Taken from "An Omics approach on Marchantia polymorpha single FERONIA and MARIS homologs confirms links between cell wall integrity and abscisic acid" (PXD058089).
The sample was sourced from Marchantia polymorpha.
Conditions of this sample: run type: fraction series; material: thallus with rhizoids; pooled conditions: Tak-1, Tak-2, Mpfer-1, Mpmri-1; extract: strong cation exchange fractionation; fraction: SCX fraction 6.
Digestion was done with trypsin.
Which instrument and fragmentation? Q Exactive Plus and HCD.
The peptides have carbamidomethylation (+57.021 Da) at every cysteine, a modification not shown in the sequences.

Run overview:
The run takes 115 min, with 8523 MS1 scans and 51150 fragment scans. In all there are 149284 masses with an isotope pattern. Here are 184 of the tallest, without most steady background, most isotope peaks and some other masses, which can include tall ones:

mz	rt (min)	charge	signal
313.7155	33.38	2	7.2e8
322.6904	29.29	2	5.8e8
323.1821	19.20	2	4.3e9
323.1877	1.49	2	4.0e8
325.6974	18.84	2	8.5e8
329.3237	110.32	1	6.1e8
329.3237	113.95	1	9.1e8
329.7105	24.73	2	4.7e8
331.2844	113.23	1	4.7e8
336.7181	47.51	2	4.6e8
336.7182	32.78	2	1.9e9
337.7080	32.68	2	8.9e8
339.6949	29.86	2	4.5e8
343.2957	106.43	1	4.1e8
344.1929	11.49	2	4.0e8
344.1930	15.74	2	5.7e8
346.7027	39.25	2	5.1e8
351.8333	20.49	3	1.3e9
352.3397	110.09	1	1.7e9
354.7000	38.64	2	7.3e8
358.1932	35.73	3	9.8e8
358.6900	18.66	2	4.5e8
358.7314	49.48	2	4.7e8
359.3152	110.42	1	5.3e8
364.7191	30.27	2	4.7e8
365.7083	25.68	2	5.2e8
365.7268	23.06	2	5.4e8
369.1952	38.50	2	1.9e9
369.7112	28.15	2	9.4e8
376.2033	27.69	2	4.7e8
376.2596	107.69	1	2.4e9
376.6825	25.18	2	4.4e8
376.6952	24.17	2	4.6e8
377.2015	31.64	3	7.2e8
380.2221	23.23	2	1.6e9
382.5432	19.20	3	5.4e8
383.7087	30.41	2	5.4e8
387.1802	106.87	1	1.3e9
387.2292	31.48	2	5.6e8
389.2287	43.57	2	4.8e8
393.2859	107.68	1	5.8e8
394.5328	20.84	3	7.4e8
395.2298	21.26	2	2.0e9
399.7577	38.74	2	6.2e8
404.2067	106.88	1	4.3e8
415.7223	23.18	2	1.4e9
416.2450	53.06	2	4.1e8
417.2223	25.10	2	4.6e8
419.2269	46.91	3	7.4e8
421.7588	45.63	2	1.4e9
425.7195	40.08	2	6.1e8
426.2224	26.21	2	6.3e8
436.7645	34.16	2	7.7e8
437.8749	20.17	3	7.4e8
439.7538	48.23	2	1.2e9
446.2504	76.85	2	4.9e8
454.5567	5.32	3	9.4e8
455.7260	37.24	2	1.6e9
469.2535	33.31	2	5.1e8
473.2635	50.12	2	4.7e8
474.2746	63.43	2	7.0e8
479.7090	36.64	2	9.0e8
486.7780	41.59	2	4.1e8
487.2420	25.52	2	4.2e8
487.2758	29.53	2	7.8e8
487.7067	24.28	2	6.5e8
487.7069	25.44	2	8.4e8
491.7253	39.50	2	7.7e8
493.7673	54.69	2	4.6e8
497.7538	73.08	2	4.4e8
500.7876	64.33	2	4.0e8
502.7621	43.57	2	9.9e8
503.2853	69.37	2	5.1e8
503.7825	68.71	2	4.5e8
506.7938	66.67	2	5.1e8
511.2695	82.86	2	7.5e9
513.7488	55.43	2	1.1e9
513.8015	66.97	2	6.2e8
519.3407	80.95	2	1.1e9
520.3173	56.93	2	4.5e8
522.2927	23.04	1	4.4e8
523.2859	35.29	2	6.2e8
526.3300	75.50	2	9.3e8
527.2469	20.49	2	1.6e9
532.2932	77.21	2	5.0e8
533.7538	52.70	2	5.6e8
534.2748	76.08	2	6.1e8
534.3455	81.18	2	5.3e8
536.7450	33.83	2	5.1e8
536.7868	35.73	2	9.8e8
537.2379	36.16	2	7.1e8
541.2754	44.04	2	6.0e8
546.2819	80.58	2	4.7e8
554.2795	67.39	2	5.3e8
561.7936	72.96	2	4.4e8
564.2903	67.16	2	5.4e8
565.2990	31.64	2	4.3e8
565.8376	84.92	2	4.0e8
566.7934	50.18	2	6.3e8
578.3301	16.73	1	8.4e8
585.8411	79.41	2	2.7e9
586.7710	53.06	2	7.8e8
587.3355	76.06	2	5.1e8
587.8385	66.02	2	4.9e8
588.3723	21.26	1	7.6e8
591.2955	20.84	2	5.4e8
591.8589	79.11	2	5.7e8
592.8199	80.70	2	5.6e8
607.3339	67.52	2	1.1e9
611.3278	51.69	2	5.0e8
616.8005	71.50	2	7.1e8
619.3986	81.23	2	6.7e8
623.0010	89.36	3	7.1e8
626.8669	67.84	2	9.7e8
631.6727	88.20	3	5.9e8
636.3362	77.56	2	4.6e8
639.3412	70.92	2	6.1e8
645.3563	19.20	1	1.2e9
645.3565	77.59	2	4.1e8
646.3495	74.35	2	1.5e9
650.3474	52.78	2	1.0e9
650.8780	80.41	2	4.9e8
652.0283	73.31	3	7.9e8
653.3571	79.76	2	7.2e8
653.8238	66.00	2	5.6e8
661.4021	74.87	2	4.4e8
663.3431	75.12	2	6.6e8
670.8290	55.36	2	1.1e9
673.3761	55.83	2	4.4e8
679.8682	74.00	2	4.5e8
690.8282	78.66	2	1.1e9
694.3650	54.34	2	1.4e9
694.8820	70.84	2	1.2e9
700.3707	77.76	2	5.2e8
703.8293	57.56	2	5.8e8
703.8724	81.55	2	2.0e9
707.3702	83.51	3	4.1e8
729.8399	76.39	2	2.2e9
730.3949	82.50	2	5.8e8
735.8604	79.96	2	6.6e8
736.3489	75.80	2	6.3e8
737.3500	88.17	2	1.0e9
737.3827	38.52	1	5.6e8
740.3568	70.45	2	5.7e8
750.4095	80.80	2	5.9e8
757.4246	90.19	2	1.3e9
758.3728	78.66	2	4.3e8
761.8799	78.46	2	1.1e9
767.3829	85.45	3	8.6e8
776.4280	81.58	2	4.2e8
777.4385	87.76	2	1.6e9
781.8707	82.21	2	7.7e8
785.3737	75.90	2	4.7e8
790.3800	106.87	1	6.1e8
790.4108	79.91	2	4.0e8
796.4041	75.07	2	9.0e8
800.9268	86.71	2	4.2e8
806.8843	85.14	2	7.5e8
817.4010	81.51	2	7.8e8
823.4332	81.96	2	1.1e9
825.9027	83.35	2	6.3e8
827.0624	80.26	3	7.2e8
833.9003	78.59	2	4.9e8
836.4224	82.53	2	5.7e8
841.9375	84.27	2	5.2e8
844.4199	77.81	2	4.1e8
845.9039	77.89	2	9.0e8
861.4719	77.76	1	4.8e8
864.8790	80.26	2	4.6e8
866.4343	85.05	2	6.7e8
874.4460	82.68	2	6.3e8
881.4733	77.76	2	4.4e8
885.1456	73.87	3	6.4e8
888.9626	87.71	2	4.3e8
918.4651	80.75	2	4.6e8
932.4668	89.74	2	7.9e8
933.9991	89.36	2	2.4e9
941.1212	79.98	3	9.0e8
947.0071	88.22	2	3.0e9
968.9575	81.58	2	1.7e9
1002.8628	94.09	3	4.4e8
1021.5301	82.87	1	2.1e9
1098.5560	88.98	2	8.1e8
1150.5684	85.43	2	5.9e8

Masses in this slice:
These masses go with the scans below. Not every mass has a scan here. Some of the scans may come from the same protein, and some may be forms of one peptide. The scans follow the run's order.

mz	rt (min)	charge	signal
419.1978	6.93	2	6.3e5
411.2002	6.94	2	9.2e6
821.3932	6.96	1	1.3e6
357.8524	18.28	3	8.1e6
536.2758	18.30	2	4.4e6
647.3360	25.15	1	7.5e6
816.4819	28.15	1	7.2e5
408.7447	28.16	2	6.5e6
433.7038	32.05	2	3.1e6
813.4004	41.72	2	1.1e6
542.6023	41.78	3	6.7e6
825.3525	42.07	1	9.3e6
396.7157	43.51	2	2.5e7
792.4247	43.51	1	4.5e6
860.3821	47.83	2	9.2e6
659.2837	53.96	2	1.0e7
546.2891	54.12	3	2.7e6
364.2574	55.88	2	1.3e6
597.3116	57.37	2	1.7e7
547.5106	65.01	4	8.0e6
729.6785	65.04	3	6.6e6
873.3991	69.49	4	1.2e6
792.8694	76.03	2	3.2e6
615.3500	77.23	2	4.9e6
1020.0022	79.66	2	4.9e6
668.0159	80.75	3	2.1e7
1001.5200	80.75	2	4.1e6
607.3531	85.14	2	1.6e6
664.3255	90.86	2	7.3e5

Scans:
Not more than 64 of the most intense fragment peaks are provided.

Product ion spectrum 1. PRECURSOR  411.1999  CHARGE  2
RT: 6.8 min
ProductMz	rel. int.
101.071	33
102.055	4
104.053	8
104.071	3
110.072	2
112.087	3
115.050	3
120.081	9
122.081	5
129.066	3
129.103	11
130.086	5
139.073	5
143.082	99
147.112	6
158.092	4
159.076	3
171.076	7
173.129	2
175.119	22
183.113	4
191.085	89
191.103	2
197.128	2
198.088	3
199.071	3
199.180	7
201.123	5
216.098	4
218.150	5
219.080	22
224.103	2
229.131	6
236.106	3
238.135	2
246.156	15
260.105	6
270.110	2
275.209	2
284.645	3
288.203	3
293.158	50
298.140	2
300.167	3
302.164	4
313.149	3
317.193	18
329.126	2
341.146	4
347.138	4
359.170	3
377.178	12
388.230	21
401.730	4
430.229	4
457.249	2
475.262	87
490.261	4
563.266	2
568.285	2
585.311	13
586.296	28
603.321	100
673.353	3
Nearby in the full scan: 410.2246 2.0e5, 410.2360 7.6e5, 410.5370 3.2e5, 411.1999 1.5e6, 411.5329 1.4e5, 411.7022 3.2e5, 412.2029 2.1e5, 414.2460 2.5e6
Best candidate: SMQSAAAR
Confidence: firm
Ion assignments:
175.119 y(1)
246.156 y(2)
317.193 y(3)
388.230 y(4)
475.262 y(5)
238.135 y(5)^2+
603.321 y(6)
302.164 y(6)^2+
219.080 b(2)
347.138 b(3)
158.092 y(1)-NH3
229.131 y(2)-NH3
300.167 y(3)-NH3
457.249 y(5)-H2O
585.311 y(6)-H2O
586.296 y(6)-NH3
293.158 y(6)-H2O^2+
359.170 y(7)-NH3^2+
329.126 b(3)-H2O
191.085 a(2)
143.082 int AA
159.076 int SA
198.088 int QS-H2O
216.098 int QS
260.105 int MQ
101.071 imm Q
104.053 imm M
112.087 imm R-NH3

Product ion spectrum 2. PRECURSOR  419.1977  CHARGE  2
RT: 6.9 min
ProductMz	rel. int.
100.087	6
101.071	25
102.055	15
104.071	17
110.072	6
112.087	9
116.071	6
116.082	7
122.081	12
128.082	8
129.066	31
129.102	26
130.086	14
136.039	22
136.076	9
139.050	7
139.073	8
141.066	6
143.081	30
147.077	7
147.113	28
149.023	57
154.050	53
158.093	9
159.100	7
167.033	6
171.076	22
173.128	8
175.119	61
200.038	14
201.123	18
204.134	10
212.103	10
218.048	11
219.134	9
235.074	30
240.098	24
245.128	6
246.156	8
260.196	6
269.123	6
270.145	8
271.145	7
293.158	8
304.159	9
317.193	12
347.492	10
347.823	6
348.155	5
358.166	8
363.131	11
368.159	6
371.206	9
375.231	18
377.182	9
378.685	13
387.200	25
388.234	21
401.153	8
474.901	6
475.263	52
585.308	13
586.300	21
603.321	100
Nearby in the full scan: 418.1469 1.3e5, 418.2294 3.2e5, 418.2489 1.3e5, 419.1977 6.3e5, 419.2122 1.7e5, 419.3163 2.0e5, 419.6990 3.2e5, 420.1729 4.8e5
Against scan 1, the neutral mass is about 16.00 Da heavier. Shared peaks include that scan's y(1), y(2), y(3), y(4), y(5) and y(6). Shifted by that mass: scan 1's b(2) to 235.074, b(3) to 363.131.
Best candidate: SM[Oxidation]QSAAAR
Confidence: firm
Ion assignments:
175.119 y(1)
246.156 y(2)
317.193 y(3)
388.234 y(4)
475.263 y(5)
603.321 y(6)
235.074 b(2)
363.131 b(3)
158.093 y(1)-NH3
371.206 y(4)-NH3
585.308 y(6)-H2O
586.300 y(6)-NH3
293.158 y(6)-H2O^2+
171.076 b(2)-CH4SO
387.200 p-CH4SO^2+
101.071 imm Q
112.087 imm R-NH3

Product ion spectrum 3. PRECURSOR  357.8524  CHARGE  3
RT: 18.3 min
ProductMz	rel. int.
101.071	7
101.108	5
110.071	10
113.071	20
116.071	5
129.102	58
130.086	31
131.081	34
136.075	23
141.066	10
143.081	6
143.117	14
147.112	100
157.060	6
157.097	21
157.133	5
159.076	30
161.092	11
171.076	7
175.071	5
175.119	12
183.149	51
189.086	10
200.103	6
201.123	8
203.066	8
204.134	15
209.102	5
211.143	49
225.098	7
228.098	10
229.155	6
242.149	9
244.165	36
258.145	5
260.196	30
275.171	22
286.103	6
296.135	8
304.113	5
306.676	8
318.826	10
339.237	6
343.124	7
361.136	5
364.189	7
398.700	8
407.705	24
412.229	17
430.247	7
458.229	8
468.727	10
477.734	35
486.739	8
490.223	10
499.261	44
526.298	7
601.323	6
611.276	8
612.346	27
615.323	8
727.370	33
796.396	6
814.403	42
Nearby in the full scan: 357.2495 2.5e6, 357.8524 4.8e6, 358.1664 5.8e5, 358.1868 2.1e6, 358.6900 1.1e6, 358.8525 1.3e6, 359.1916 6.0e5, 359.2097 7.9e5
Best candidate: VGTSDISHAGK
Confidence: firm
Ion assignments:
147.112 y(1)
204.134 y(2)
275.171 y(3)
412.229 y(4)
499.261 y(5)
612.346 y(6)
306.676 y(6)^2+
727.370 y(7)
364.189 y(7)^2+
814.403 y(8)
407.705 y(8)^2+
458.229 y(9)^2+
486.739 y(10)^2+
157.097 b(2)
258.145 b(3)
130.086 y(1)-NH3
796.396 y(8)-H2O
398.700 y(8)-H2O^2+
477.734 y(10)-H2O^2+
129.102 a(2)
131.081 int GT-CO
141.066 int GT-H2O
159.076 int GT
161.092 int TS-CO
171.076 int TS-H2O
175.071 int SD-CO
189.086 int TS
201.123 int IS
203.066 int SD
209.102 int HA
225.098 int SH
286.103 int TSD-H2O
296.135 int SHA
304.113 int TSD
361.136 int GTSD
101.108 imm K
110.071 imm H

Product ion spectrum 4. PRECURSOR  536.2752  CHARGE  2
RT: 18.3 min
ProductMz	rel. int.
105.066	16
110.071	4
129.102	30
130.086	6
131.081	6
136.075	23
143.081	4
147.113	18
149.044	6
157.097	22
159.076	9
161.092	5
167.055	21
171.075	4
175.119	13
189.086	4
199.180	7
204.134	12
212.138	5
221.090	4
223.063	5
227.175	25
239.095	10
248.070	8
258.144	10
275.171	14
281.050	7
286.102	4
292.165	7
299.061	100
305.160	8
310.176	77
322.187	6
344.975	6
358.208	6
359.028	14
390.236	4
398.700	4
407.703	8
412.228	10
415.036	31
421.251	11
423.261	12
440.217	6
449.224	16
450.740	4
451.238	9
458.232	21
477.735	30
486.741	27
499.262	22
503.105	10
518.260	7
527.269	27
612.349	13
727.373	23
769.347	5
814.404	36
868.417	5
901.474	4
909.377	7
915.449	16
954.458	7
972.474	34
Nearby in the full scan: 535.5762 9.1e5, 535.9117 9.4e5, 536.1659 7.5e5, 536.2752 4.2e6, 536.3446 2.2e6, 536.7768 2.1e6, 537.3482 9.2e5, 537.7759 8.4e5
Same neutral mass as scan 3, at another charge and at about the same time. The peaks in common include scan 3's y(4), y(5), y(6), y(7), y(8), y(8)^2+, y(9)^2+ and y(10)^2+.
Best candidate: VGTSDISHAGK
Confidence: firm
Ion assignments:
147.113 y(1)
204.134 y(2)
275.171 y(3)
412.228 y(4)
499.262 y(5)
612.349 y(6)
727.373 y(7)
814.404 y(8)
407.703 y(8)^2+
915.449 y(9)
458.232 y(9)^2+
972.474 y(10)
486.741 y(10)^2+
157.097 b(2)
258.144 b(3)
868.417 b(9)
130.086 y(1)-NH3
398.700 y(8)-H2O^2+
449.224 y(9)-H2O^2+
954.458 y(10)-H2O
477.735 y(10)-H2O^2+
129.102 a(2)
527.269 p-H2O^2+
131.081 int GT-CO
159.076 int GT
161.092 int TS-CO
171.075 int TS-H2O
189.086 int TS
110.071 imm H

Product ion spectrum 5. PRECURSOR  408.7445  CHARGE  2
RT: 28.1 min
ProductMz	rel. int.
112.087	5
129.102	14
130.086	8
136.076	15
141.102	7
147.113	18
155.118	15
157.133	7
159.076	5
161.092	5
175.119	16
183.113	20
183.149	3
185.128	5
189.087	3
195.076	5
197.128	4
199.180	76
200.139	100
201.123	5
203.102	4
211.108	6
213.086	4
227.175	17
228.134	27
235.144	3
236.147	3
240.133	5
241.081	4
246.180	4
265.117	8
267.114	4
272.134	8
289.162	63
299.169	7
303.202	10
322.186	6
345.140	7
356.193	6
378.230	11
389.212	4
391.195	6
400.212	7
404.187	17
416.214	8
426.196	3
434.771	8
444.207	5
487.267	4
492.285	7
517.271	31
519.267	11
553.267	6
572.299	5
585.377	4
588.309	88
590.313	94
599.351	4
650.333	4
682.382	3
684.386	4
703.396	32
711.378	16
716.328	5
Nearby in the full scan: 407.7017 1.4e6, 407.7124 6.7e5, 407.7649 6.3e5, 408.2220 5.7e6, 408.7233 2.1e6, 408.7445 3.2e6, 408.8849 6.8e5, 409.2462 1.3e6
Best candidate: LLASEGVK
Confidence: firm
Ion assignments:
147.113 y(1)
246.180 y(2)
303.202 y(3)
590.313 y(6)
703.396 y(7)
227.175 b(2)
129.102 y(1)-H2O
130.086 y(1)-NH3
572.299 y(6)-H2O
199.180 a(2)
345.140 int ASEG

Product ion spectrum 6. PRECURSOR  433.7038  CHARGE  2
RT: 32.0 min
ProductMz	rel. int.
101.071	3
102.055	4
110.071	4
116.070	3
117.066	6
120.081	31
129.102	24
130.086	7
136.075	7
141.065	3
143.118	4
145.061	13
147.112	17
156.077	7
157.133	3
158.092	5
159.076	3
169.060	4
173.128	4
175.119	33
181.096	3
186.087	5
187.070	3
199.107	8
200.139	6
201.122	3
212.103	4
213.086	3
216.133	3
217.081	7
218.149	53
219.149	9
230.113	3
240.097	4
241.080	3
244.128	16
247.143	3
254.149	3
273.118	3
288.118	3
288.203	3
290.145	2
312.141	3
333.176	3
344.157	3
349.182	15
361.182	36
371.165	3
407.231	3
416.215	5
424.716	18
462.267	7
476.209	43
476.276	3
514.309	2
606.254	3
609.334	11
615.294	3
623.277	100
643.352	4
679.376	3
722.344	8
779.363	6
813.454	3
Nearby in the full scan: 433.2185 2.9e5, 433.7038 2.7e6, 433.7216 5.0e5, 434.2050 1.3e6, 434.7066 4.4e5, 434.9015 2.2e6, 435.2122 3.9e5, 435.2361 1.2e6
Best candidate: SGVFDADR
Confidence: firm
Ion assignments:
175.119 y(1)
290.145 y(2)
361.182 y(3)
476.209 y(4)
623.277 y(5)
312.141 y(5)^2+
722.344 y(6)
779.363 y(7)
145.061 b(2)
244.128 b(3)
158.092 y(1)-NH3
273.118 y(2)-NH3
344.157 y(3)-NH3
606.254 y(5)-NH3
117.066 a(2)
216.133 a(3)
159.076 int DA-CO
187.070 int DA
219.149 int VF-CO
247.143 int VF
120.081 imm F

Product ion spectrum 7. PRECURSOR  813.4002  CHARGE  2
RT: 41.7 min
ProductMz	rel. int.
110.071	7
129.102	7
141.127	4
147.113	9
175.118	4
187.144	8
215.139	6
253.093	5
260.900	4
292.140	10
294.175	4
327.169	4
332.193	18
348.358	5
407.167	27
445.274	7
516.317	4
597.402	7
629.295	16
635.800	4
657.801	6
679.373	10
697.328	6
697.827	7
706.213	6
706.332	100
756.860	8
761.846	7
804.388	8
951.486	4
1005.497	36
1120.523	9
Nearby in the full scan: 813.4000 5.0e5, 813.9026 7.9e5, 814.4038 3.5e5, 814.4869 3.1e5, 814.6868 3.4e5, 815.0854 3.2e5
Best candidate: ITPGHDPNDYAIGQK
Confidence: firm
Ion assignments:
147.113 y(1)
332.193 y(3)
445.274 y(4)
516.317 y(5)
679.373 y(6)
1005.497 y(9)
1120.523 y(10)
629.295 y(11)^2+
657.801 y(12)^2+
706.332 y(13)^2+
756.860 y(14)^2+
215.139 b(2)
129.102 y(1)-H2O
697.328 y(13)-H2O^2+
697.827 y(13)-NH3^2+
187.144 a(2)
804.388 p-H2O^2+
253.093 int HD
292.140 int PGH
407.167 int PGHD
110.071 imm H

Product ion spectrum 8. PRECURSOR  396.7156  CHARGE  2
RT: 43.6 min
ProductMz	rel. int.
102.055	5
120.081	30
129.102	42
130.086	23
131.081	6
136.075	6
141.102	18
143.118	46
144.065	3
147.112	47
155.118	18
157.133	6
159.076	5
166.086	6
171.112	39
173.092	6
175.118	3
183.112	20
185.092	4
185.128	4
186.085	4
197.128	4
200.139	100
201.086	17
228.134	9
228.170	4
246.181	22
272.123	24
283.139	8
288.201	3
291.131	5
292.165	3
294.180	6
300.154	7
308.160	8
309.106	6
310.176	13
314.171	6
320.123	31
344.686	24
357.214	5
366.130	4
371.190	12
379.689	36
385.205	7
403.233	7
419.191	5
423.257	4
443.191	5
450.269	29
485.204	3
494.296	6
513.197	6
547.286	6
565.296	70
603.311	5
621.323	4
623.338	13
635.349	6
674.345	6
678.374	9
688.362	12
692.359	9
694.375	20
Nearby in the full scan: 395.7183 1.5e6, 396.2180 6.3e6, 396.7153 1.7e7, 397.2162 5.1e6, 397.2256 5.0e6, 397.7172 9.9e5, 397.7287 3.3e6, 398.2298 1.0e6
Best candidate: NIDGFVK
Confidence: firm
Ion assignments:
147.112 y(1)
246.181 y(2)
450.269 y(4)
565.296 y(5)
678.374 y(6)
228.134 b(2)
129.102 y(1)-H2O
130.086 y(1)-NH3
228.170 y(2)-H2O
547.286 y(5)-H2O
200.139 a(2)
320.123 int DGF
419.191 int DGFV
120.081 imm F

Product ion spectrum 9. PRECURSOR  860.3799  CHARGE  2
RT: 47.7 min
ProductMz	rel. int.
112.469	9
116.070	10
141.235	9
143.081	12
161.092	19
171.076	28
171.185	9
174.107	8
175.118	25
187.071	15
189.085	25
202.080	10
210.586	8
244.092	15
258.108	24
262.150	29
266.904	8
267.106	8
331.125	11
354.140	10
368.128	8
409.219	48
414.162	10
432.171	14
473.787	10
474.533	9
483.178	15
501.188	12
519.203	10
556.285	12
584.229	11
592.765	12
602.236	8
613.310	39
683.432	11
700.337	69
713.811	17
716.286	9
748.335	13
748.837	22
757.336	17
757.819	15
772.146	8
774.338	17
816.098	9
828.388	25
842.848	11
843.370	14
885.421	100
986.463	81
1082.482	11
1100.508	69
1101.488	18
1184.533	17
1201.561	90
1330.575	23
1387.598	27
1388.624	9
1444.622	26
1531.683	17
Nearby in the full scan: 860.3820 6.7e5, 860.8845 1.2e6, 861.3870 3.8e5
Best candidate: STSGGETNTGQSGFFSR
Confidence: firm
Ion assignments:
175.118 y(1)
262.150 y(2)
409.219 y(3)
556.285 y(4)
613.310 y(5)
700.337 y(6)
828.388 y(7)
885.421 y(8)
986.463 y(9)
1100.508 y(10)
1201.561 y(11)
1387.598 y(13)
1444.622 y(14)
1531.683 y(15)
189.085 b(2)
519.203 b(6)
1082.482 y(10)-H2O
1184.533 y(11)-NH3
592.765 y(11)-NH3^2+
713.811 y(14)-H2O^2+
757.336 y(15)-H2O^2+
757.819 y(15)-NH3^2+
171.076 b(2)-H2O
258.108 b(3)-H2O
501.188 b(6)-H2O
602.236 b(7)-H2O
716.286 b(8)-H2O
161.092 a(2)
187.071 int GE
202.080 int SGG
244.092 int GGE
331.125 int SGGE

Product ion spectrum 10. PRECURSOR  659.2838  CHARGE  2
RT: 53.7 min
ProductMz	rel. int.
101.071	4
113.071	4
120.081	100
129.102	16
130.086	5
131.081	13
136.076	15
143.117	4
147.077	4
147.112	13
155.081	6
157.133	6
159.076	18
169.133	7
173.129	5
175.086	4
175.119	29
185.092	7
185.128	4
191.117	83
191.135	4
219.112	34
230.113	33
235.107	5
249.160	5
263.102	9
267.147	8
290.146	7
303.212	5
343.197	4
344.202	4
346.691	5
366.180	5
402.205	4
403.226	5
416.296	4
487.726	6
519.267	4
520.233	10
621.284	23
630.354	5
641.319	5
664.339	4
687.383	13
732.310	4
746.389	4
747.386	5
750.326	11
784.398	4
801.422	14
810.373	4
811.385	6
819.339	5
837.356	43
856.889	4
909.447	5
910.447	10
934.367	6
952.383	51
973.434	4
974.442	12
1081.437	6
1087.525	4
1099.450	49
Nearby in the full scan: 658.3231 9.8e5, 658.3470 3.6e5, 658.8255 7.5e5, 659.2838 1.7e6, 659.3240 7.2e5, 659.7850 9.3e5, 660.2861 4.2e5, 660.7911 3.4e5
Best candidate: AFFDSETTEDR
Confidence: firm
Ion assignments:
175.119 y(1)
290.146 y(2)
520.233 y(4)
621.284 y(5)
750.326 y(6)
837.356 y(7)
952.383 y(8)
1099.450 y(9)
219.112 b(2)
366.180 b(3)
732.310 y(6)-H2O
819.339 y(7)-H2O
934.367 y(8)-H2O
1081.437 y(9)-H2O
191.117 a(2)
235.107 int FD-CO
263.102 int FD
120.081 imm F

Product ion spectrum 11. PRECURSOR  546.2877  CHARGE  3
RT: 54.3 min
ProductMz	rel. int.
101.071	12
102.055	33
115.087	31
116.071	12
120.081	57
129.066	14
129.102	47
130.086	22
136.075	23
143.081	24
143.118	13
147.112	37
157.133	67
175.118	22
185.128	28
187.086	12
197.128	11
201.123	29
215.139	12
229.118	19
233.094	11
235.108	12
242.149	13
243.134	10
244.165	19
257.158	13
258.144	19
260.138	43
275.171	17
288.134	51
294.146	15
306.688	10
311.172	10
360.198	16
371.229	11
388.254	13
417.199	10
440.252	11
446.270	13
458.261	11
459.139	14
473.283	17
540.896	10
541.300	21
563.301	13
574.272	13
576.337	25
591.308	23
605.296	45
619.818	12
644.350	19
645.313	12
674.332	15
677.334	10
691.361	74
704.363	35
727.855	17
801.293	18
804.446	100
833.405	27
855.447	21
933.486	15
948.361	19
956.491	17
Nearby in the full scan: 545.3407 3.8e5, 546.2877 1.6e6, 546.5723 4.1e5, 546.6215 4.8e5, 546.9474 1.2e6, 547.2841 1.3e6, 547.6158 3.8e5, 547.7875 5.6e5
Best candidate: KLESM[Oxidation]VELDSTLQK
Confidence: firm
Ion assignments:
147.112 y(1)
275.171 y(2)
388.254 y(3)
576.337 y(5)
691.361 y(6)
804.446 y(7)
933.486 y(8)
371.229 b(3)
458.261 b(4)
605.296 b(5)
704.363 b(6)
833.405 b(7)
129.102 y(1)-H2O
130.086 y(1)-NH3
257.158 y(2)-H2O
258.144 y(2)-NH3
674.332 y(6)-NH3
440.252 b(4)-H2O
541.300 b(5)-CH4SO
294.146 b(5)-H2O^2+
417.199 int LDST
101.071 imm Q
102.055 imm E

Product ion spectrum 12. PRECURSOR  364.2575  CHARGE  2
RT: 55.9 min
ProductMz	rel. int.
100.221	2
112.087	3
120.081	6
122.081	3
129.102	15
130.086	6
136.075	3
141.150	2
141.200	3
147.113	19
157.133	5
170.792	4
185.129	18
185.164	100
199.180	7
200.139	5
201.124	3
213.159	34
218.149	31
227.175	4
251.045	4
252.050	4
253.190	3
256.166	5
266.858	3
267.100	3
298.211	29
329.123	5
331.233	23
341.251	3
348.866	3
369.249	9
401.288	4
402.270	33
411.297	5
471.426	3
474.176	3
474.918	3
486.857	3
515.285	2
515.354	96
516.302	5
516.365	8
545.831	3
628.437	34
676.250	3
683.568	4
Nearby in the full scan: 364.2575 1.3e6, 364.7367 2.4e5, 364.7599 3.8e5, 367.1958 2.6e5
Best candidate: VLIALAK
Confidence: firm
Ion assignments:
147.113 y(1)
218.149 y(2)
331.233 y(3)
402.270 y(4)
515.354 y(5)
628.437 y(6)
213.159 b(2)
129.102 y(1)-H2O
130.086 y(1)-NH3
200.139 y(2)-H2O
201.124 y(2)-NH3
185.164 a(2)
157.133 int IA-CO
185.129 int IA
199.180 int LI-CO
227.175 int LI
256.166 int ALA
298.211 int LIA
369.249 int IALA
411.297 int LIAL

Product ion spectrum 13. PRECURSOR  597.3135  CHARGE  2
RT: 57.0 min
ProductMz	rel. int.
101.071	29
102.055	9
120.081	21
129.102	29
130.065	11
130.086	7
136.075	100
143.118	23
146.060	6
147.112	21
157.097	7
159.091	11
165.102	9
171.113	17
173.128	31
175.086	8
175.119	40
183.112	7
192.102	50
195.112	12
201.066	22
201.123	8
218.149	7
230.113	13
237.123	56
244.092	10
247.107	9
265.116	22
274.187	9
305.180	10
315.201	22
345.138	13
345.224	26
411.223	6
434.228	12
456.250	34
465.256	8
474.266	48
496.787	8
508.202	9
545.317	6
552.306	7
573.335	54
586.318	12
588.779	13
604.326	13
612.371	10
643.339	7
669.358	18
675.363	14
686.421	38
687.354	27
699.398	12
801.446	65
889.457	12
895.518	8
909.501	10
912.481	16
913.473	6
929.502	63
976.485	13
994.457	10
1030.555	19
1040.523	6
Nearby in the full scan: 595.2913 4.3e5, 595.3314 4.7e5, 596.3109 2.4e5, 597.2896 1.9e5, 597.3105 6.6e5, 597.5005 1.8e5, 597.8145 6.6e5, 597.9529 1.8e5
Best candidate: YTQDLVEAVR
Confidence: firm
Ion assignments:
175.119 y(1)
274.187 y(2)
345.224 y(3)
474.266 y(4)
573.335 y(5)
686.421 y(6)
801.446 y(7)
929.502 y(8)
465.256 y(8)^2+
1030.555 y(9)
265.116 b(2)
508.202 b(4)
912.481 y(8)-NH3
247.107 b(2)-H2O
237.123 a(2)
143.118 int AV-CO
171.113 int AV
230.113 int TQ
244.092 int QD
345.138 int TQD
101.071 imm Q
102.055 imm E
136.075 imm Y

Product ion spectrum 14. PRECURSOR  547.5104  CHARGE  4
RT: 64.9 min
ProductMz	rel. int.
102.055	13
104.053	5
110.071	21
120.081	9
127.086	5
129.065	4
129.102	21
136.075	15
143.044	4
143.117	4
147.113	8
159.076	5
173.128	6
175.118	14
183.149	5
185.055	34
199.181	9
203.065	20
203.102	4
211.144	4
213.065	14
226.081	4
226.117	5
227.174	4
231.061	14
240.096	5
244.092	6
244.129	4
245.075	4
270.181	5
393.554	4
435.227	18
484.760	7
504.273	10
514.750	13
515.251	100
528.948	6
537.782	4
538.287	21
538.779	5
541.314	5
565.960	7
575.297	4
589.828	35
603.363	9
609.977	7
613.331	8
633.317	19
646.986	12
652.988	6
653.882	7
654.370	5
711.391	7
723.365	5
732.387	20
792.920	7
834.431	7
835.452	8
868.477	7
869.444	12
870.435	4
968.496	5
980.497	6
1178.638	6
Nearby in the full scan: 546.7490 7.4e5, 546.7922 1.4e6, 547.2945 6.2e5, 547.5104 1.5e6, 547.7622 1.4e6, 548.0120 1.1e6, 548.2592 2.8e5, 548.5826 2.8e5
Best candidate: DDENEYDKPIVHVESIER
Confidence: firm
Ion assignments:
175.118 y(1)
504.273 y(4)
633.317 y(5)
732.387 y(6)
869.444 y(7)
435.227 y(7)^2+
484.760 y(8)^2+
1178.638 y(10)
589.828 y(10)^2+
393.554 y(10)^3+
711.391 y(12)^2+
792.920 y(13)^2+
528.948 y(13)^3+
609.977 y(15)^3+
652.988 y(16)^3+
231.061 b(2)
244.129 y(4)-NH3^2+
203.065 a(2)
102.055 imm E
110.071 imm H
136.075 imm Y

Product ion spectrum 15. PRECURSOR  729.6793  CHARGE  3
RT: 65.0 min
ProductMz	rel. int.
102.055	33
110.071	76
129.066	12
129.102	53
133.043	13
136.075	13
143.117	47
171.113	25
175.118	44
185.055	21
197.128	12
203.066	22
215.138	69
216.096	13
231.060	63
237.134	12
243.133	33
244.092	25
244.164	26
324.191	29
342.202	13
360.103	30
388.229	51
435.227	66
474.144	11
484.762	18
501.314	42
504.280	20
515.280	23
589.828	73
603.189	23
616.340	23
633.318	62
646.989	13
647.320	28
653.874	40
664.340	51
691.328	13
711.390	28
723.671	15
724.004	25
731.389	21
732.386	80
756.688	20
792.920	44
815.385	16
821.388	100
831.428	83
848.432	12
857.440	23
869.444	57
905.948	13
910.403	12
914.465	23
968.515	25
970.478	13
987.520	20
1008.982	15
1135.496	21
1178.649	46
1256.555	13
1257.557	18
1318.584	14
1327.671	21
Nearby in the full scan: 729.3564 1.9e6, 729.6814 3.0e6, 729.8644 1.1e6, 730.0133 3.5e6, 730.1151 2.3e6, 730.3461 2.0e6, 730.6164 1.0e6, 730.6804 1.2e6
The same neutral mass as scan 14, in a different charge state and at about the same time. The peaks in common include that scan's y(6), y(7), y(7)^2+, y(8)^2+, y(10), y(10)^2+, y(12)^2+ and y(13)^2+.
Best candidate: DDENEYDKPIVHVESIER
Confidence: firm
Ion assignments:
175.118 y(1)
504.280 y(4)
633.318 y(5)
732.386 y(6)
869.444 y(7)
435.227 y(7)^2+
968.515 y(8)
484.762 y(8)^2+
1178.649 y(10)
589.828 y(10)^2+
653.874 y(11)^2+
711.390 y(12)^2+
792.920 y(13)^2+
857.440 y(14)^2+
914.465 y(15)^2+
231.060 b(2)
360.103 b(3)
474.144 b(4)
603.189 b(5)
1318.584 b(11)
848.432 y(14)-H2O^2+
905.948 y(15)-NH3^2+
970.478 y(16)-NH3^2+
203.066 a(2)
723.671 p-H2O^3+
724.004 p-NH3^3+
215.138 int IE-CO
216.096 int EN-CO
237.134 int VH
243.133 int IE
244.092 int EN
102.055 imm E
110.071 imm H
136.075 imm Y

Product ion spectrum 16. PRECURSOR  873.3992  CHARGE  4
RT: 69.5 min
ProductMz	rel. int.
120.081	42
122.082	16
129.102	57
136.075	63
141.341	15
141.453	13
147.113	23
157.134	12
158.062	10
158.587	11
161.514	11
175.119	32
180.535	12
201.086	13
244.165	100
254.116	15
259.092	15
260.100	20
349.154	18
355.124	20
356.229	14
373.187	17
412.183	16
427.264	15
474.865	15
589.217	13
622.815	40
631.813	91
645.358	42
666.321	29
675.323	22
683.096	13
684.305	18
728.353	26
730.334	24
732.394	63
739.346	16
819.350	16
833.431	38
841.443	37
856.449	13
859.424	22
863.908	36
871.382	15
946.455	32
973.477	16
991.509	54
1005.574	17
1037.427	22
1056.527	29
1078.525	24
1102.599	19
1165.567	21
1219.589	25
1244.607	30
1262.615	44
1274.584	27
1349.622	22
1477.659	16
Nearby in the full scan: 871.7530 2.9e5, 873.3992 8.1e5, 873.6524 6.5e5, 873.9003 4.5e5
Best candidate: KVQAGDELGTGYEEGSEEGGFSPSSGTTSGSGSLPK selected as M+1
Confidence: good
Ion assignments:
147.113 y(1)
244.165 y(2)
645.358 y(7)
732.394 y(8)
833.431 y(9)
991.509 y(11)
1078.525 y(12)
1165.567 y(13)
1262.615 y(14)
631.813 y(14)^2+
675.323 y(15)^2+
356.229 b(3)
427.264 b(4)
728.353 b(7)
841.443 b(8)
1056.527 b(11)
1219.589 b(12)
1477.659 b(14)
739.346 b(14)^2+
129.102 y(1)-H2O
973.477 y(11)-H2O
1244.607 y(14)-H2O
622.815 y(14)-H2O^2+
666.321 b(13)-NH3^2+
730.334 b(14)-H2O^2+
259.092 int EE
120.081 imm F
136.075 imm Y

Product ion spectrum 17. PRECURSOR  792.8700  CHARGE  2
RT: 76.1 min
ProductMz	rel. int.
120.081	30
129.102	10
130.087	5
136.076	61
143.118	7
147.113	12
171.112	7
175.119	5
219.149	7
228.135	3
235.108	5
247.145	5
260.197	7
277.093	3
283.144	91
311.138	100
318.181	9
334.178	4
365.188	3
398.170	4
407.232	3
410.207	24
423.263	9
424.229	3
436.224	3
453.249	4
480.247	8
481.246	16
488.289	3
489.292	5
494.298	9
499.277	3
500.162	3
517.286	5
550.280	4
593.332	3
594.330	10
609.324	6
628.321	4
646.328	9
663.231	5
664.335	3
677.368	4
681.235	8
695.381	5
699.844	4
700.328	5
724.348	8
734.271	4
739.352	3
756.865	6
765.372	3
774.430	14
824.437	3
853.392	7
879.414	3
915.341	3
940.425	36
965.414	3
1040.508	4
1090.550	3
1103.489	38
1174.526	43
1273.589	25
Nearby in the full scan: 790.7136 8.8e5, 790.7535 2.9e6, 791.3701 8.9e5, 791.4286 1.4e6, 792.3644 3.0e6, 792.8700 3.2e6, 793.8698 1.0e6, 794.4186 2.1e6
Best candidate: YFVAYSEDDAYIK selected as M+1
Confidence: firm
Ion assignments:
147.113 y(1)
260.197 y(2)
423.263 y(3)
494.298 y(4)
609.324 y(5)
724.348 y(6)
853.392 y(7)
940.425 y(8)
1103.489 y(9)
1174.526 y(10)
1273.589 y(11)
311.138 b(2)
410.207 b(3)
481.246 b(4)
129.102 y(1)-H2O
130.087 y(1)-NH3
283.144 a(2)
453.249 a(4)
143.118 int VA-CO
171.112 int VA
219.149 int FV-CO
235.108 int AY
247.145 int FV
318.181 int FVA
334.178 int VAY
120.081 imm F
136.076 imm Y

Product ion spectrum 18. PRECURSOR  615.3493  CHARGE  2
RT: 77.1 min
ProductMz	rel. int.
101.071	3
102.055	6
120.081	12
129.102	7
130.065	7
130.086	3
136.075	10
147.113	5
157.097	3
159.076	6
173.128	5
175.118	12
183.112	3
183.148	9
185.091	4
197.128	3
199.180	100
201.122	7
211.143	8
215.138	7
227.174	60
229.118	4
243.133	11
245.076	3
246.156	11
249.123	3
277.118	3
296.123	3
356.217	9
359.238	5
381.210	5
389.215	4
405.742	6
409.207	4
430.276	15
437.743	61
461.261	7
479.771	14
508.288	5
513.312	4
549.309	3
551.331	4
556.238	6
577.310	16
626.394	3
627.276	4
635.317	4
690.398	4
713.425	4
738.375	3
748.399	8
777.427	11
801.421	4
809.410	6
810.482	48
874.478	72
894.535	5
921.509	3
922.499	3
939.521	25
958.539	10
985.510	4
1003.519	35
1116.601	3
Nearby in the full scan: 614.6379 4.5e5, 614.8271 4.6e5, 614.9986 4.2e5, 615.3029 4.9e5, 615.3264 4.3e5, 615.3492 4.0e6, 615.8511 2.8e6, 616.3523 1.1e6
Best candidate: TGLPIINIM[Oxidation]NK
Confidence: good
Ion assignments:
147.113 y(1)
635.317 y(5)
748.399 y(6)
958.539 y(8)
479.771 y(8)^2+
159.076 b(2)
129.102 y(1)-H2O
130.086 y(1)-NH3
894.535 y(8)-CH4SO
Probable co-eluting peptide: LNTDESPYIATEYGIR, 3+, precursor 614.64. Ions: y(1) 175.118, y(4) 508.288, y(6) 738.375, y(7) 809.410, y(8) 922.499

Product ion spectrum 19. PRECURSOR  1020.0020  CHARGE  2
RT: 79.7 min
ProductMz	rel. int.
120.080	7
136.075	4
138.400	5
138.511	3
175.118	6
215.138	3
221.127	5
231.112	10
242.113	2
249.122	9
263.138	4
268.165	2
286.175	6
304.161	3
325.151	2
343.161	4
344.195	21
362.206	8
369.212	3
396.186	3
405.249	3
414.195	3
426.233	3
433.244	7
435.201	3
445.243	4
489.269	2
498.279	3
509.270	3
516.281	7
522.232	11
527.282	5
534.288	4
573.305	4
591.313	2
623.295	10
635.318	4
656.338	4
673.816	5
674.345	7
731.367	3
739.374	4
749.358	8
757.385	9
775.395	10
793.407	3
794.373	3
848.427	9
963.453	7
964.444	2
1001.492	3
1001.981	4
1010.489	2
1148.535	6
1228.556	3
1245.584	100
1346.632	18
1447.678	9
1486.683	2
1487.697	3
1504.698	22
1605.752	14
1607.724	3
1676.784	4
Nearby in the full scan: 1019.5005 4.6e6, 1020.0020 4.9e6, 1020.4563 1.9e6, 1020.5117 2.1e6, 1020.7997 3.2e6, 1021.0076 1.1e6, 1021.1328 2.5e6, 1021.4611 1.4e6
Best candidate: FTLATGTTPGQDVNLSMER selected as M+1
Confidence: firm
Ion assignments:
175.118 y(1)
304.161 y(2)
435.201 y(3)
522.232 y(4)
635.318 y(5)
749.358 y(6)
848.427 y(7)
963.453 y(8)
1148.535 y(10)
1245.584 y(11)
623.295 y(11)^2+
1346.632 y(12)
673.816 y(12)^2+
1447.678 y(13)
1504.698 y(14)
1605.752 y(15)
1676.784 y(16)
249.122 b(2)
362.206 b(3)
433.244 b(4)
534.288 b(5)
591.313 b(6)
793.407 b(8)
1228.556 y(11)-NH3
1486.683 y(14)-H2O
794.373 y(15)-H2O^2+
231.112 b(2)-H2O
344.195 b(3)-H2O
516.281 b(5)-H2O
573.305 b(6)-H2O
674.345 b(7)-H2O
775.395 b(8)-H2O
221.127 a(2)
405.249 a(4)
1010.489 p-H2O^2+
215.138 int TL
268.165 int TLA-H2O
286.175 int TLA
343.161 int QDV
120.080 imm F
1487.697 y(14)-H2O iso1

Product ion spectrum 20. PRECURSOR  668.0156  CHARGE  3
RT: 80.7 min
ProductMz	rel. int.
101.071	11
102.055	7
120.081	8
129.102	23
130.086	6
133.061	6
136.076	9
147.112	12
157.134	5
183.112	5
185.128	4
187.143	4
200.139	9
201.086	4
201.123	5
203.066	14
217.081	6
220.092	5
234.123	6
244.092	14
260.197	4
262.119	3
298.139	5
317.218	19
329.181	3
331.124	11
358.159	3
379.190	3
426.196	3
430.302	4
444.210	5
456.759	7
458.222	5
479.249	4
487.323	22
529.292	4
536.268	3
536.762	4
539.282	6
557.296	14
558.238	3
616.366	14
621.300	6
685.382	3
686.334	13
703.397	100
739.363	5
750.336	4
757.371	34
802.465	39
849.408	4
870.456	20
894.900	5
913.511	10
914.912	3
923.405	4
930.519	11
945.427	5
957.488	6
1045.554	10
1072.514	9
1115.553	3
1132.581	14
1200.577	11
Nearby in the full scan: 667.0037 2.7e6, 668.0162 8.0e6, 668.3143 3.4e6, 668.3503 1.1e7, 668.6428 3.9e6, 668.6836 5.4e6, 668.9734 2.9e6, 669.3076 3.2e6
Best candidate: AKEEVEALSDQVSEGLGLK
Confidence: firm
Ion assignments:
147.112 y(1)
260.197 y(2)
317.218 y(3)
430.302 y(4)
487.323 y(5)
616.366 y(6)
703.397 y(7)
802.465 y(8)
930.519 y(9)
1045.554 y(10)
1132.581 y(11)
200.139 b(2)
329.181 b(3)
458.222 b(4)
557.296 b(5)
686.334 b(6)
757.371 b(7)
379.190 b(7)^2+
870.456 b(8)
957.488 b(9)
479.249 b(9)^2+
1072.514 b(10)
536.762 b(10)^2+
1200.577 b(11)
129.102 y(1)-H2O
130.086 y(1)-NH3
685.382 y(7)-H2O
456.759 y(9)-H2O^2+
1115.553 y(11)-NH3
183.112 b(2)-NH3
539.282 b(5)-H2O
739.363 b(7)-H2O
157.134 int AL-CO
185.128 int AL
201.086 int EA
201.123 int LS
203.066 int SD
217.081 int SE
244.092 int DQ
331.124 int SDQ
358.159 int EEV
444.210 int LSDQ
101.071 imm Q
102.055 imm E

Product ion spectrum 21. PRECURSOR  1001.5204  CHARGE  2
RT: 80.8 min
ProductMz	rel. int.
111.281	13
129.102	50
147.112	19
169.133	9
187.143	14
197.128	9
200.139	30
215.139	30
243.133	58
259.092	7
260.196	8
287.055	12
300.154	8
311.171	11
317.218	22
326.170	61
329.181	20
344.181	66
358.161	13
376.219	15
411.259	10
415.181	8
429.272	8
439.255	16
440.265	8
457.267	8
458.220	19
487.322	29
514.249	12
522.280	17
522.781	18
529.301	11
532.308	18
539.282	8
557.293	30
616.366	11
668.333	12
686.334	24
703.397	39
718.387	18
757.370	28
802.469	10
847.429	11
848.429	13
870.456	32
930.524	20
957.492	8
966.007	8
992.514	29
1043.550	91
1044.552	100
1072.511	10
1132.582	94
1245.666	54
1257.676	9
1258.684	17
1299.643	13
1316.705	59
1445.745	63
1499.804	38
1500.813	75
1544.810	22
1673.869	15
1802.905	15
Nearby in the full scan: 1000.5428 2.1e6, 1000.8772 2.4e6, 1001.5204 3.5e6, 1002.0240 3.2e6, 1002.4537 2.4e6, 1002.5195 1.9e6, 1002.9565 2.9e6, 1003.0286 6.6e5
The same neutral mass as scan 20, at another charge and at about the same time. The peaks in common include that scan's y(2), y(3), y(5), y(6), y(7), y(8), y(9) and y(11).
Best candidate: AKEEVEALSDQVSEGLGLK
Confidence: firm
Ion assignments:
147.112 y(1)
260.196 y(2)
317.218 y(3)
487.322 y(5)
616.366 y(6)
703.397 y(7)
802.469 y(8)
930.524 y(9)
1132.582 y(11)
1245.666 y(12)
1316.705 y(13)
1445.745 y(14)
1544.810 y(15)
1673.869 y(16)
1802.905 y(17)
966.007 y(18)^2+
200.139 b(2)
329.181 b(3)
458.220 b(4)
557.293 b(5)
686.334 b(6)
757.370 b(7)
870.456 b(8)
957.492 b(9)
1072.511 b(10)
1299.643 b(12)
129.102 y(1)-H2O
311.171 b(3)-H2O
539.282 b(5)-H2O
992.514 p-H2O^2+
259.092 int EE
300.154 int VEA
358.161 int EEV

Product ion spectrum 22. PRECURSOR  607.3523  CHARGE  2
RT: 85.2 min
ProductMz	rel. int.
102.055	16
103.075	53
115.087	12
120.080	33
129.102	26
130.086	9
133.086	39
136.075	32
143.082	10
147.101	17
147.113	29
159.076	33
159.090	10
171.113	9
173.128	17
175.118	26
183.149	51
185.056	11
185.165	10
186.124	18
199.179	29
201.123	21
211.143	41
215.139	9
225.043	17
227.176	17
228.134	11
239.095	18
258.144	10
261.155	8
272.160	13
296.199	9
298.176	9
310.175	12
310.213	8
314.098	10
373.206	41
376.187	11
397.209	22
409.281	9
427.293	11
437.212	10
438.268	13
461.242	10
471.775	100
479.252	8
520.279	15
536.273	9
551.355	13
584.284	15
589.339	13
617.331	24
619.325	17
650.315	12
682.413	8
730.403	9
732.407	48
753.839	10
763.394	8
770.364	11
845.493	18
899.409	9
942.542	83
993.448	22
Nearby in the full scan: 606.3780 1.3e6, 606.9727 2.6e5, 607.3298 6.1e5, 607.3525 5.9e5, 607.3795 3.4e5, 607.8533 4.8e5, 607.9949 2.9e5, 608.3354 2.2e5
Against scan 18, the neutral mass is about 15.99 Da lighter. Recurring here: scan 18's b(2) and y(1). Shifted by that mass, divided by the ion's charge: that scan's y(5) to 619.325, y(6) to 732.407, y(8) to 942.542, y(8)^2+ to 471.775.
Best candidate: TGLPIINIMNK
Confidence: firm
Ion assignments:
147.113 y(1)
261.155 y(2)
619.325 y(5)
732.407 y(6)
845.493 y(7)
942.542 y(8)
471.775 y(8)^2+
159.076 b(2)
272.160 b(3)
129.102 y(1)-H2O
130.086 y(1)-NH3
438.268 int PIIN
551.355 int PIINI

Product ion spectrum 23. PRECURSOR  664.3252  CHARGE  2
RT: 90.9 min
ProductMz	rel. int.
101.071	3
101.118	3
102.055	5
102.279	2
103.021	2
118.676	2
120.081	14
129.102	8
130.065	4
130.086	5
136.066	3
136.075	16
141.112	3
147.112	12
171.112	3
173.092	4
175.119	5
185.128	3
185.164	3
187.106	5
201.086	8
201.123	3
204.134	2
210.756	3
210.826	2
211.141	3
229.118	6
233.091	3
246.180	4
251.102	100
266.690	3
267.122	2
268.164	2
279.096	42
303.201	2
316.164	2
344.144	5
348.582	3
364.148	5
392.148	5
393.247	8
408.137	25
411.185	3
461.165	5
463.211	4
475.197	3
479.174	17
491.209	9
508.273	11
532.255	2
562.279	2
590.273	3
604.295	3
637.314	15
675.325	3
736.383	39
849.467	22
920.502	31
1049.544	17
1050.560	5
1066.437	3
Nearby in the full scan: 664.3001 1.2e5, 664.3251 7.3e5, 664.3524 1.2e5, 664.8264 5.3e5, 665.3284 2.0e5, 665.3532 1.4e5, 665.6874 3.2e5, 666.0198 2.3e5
Best candidate: DYEAIVEDFVK
Confidence: firm
Ion assignments:
147.112 y(1)
246.180 y(2)
393.247 y(3)
508.273 y(4)
637.314 y(5)
736.383 y(6)
849.467 y(7)
920.502 y(8)
1049.544 y(9)
279.096 b(2)
408.137 b(3)
479.174 b(4)
129.102 y(1)-H2O
130.086 y(1)-NH3
461.165 b(4)-H2O
251.102 a(2)
173.092 int EA-CO
185.128 int AI
201.086 int EA
201.123 int VE-CO
229.118 int VE
344.144 int VED
364.148 int YEA
491.209 int VEDF
102.055 imm E
120.081 imm F
136.075 imm Y

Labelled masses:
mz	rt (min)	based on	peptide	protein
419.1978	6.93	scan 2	SM[Oxidation]QSAAAR	phosphoglucomutase (alpha-D-glucose-1,6-bisphosphate-dependent) (A0AAF6B8Q8)
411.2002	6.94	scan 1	SMQSAAAR	phosphoglucomutase (alpha-D-glucose-1,6-bisphosphate-dependent) (A0AAF6B8Q8)
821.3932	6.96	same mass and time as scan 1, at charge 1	SMQSAAAR	phosphoglucomutase (alpha-D-glucose-1,6-bisphosphate-dependent) (A0AAF6B8Q8)
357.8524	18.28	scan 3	VGTSDISHAGK	Low-temperature-induced 65 kDa protein (A0A176WLX3)
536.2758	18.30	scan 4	VGTSDISHAGK	Low-temperature-induced 65 kDa protein (A0A176WLX3)
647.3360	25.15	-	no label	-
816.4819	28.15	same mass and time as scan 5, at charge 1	LLASEGVK	valine--tRNA ligase (A0A176VBH3)
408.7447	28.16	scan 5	LLASEGVK	valine--tRNA ligase (A0A176VBH3)
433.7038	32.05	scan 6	SGVFDADR	Protein kinase domain-containing protein (A0A176VHJ8)
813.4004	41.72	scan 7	ITPGHDPNDYAIGQK	valine--tRNA ligase (A0A176VBH3)
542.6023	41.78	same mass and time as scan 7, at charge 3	ITPGHDPNDYAIGQK	valine--tRNA ligase (A0A176VBH3)
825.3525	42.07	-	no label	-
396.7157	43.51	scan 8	NIDGFVK	phosphoglucomutase (alpha-D-glucose-1,6-bisphosphate-dependent) (A0AAF6B8Q8)
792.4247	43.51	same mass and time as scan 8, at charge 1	NIDGFVK	phosphoglucomutase (alpha-D-glucose-1,6-bisphosphate-dependent) (A0AAF6B8Q8)
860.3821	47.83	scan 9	STSGGETNTGQSGFFSR	Low-temperature-induced 65 kDa protein (A0A176WLX3)
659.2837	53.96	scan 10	AFFDSETTEDR	Low-temperature-induced 65 kDa protein (A0A176WLX3)
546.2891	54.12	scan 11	KLESM[Oxidation]VELDSTLQK	phosphoglucomutase (alpha-D-glucose-1,6-bisphosphate-dependent) (A0AAF6B8Q8)
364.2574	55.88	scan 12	VLIALAK	valine--tRNA ligase (A0A176VBH3)
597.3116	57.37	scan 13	YTQDLVEAVR	phosphoglucomutase (alpha-D-glucose-1,6-bisphosphate-dependent) (A0AAF6B8Q8)
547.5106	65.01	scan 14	DDENEYDKPIVHVESIER	Low-temperature-induced 65 kDa protein (A0A176WLX3)
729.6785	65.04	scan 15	DDENEYDKPIVHVESIER	Low-temperature-induced 65 kDa protein (A0A176WLX3)
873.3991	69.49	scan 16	KVQAGDELGTGYEEGSEEGGFSPSSGTTSGSGSLPK selected as M+1	Low-temperature-induced 65 kDa protein (A0A176WLX3)
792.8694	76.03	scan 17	YFVAYSEDDAYIK selected as M+1	valine--tRNA ligase (A0A176VBH3)
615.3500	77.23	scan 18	TGLPIINIM[Oxidation]NK	valine--tRNA ligase (A0A176VBH3)
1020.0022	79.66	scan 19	FTLATGTTPGQDVNLSMER selected as M+1	valine--tRNA ligase (A0A176VBH3)
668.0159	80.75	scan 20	AKEEVEALSDQVSEGLGLK	Low-temperature-induced 65 kDa protein (A0A176WLX3)
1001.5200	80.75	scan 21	AKEEVEALSDQVSEGLGLK	Low-temperature-induced 65 kDa protein (A0A176WLX3)
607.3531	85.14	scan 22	TGLPIINIMNK	valine--tRNA ligase (A0A176VBH3)
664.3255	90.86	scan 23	DYEAIVEDFVK	Protein kinase domain-containing protein (A0A176VHJ8)

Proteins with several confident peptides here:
- Scans 1, 2, 8, 11 and 13: 4 peptides of phosphoglucomutase (alpha-D-glucose-1,6-bisphosphate-dependent) (Mp_4g11210, A0AAF6B8Q8). These scans cover residues 133-139, 154-161, 267-276 and 532-545 of its 615 residues.
- Scans 3, 4, 9, 10, 14, 15, 16, 20 and 21: 6 peptides of Low-temperature-induced 65 kDa protein (AXG93_1921s1000, A0A176WLX3). These scans cover residues 15-32, 36-46, 175-221, 266-284 and 288-304 of its 321 residues.
- Scans 5, 7, 12, 17, 18, 19 and 22: 6 peptides of valine--tRNA ligase (AXG93_723s1110, A0A176VBH3). These scans cover residues 227-234, 390-415, 544-556, 669-687 and 901-907 of its 1019 residues.
- Scans 6 and 23: 2 peptides of Protein kinase domain-containing protein (AXG93_4905s1280, A0A176VHJ8). These scans cover residues 451-461 and 573-580 of its 778 residues.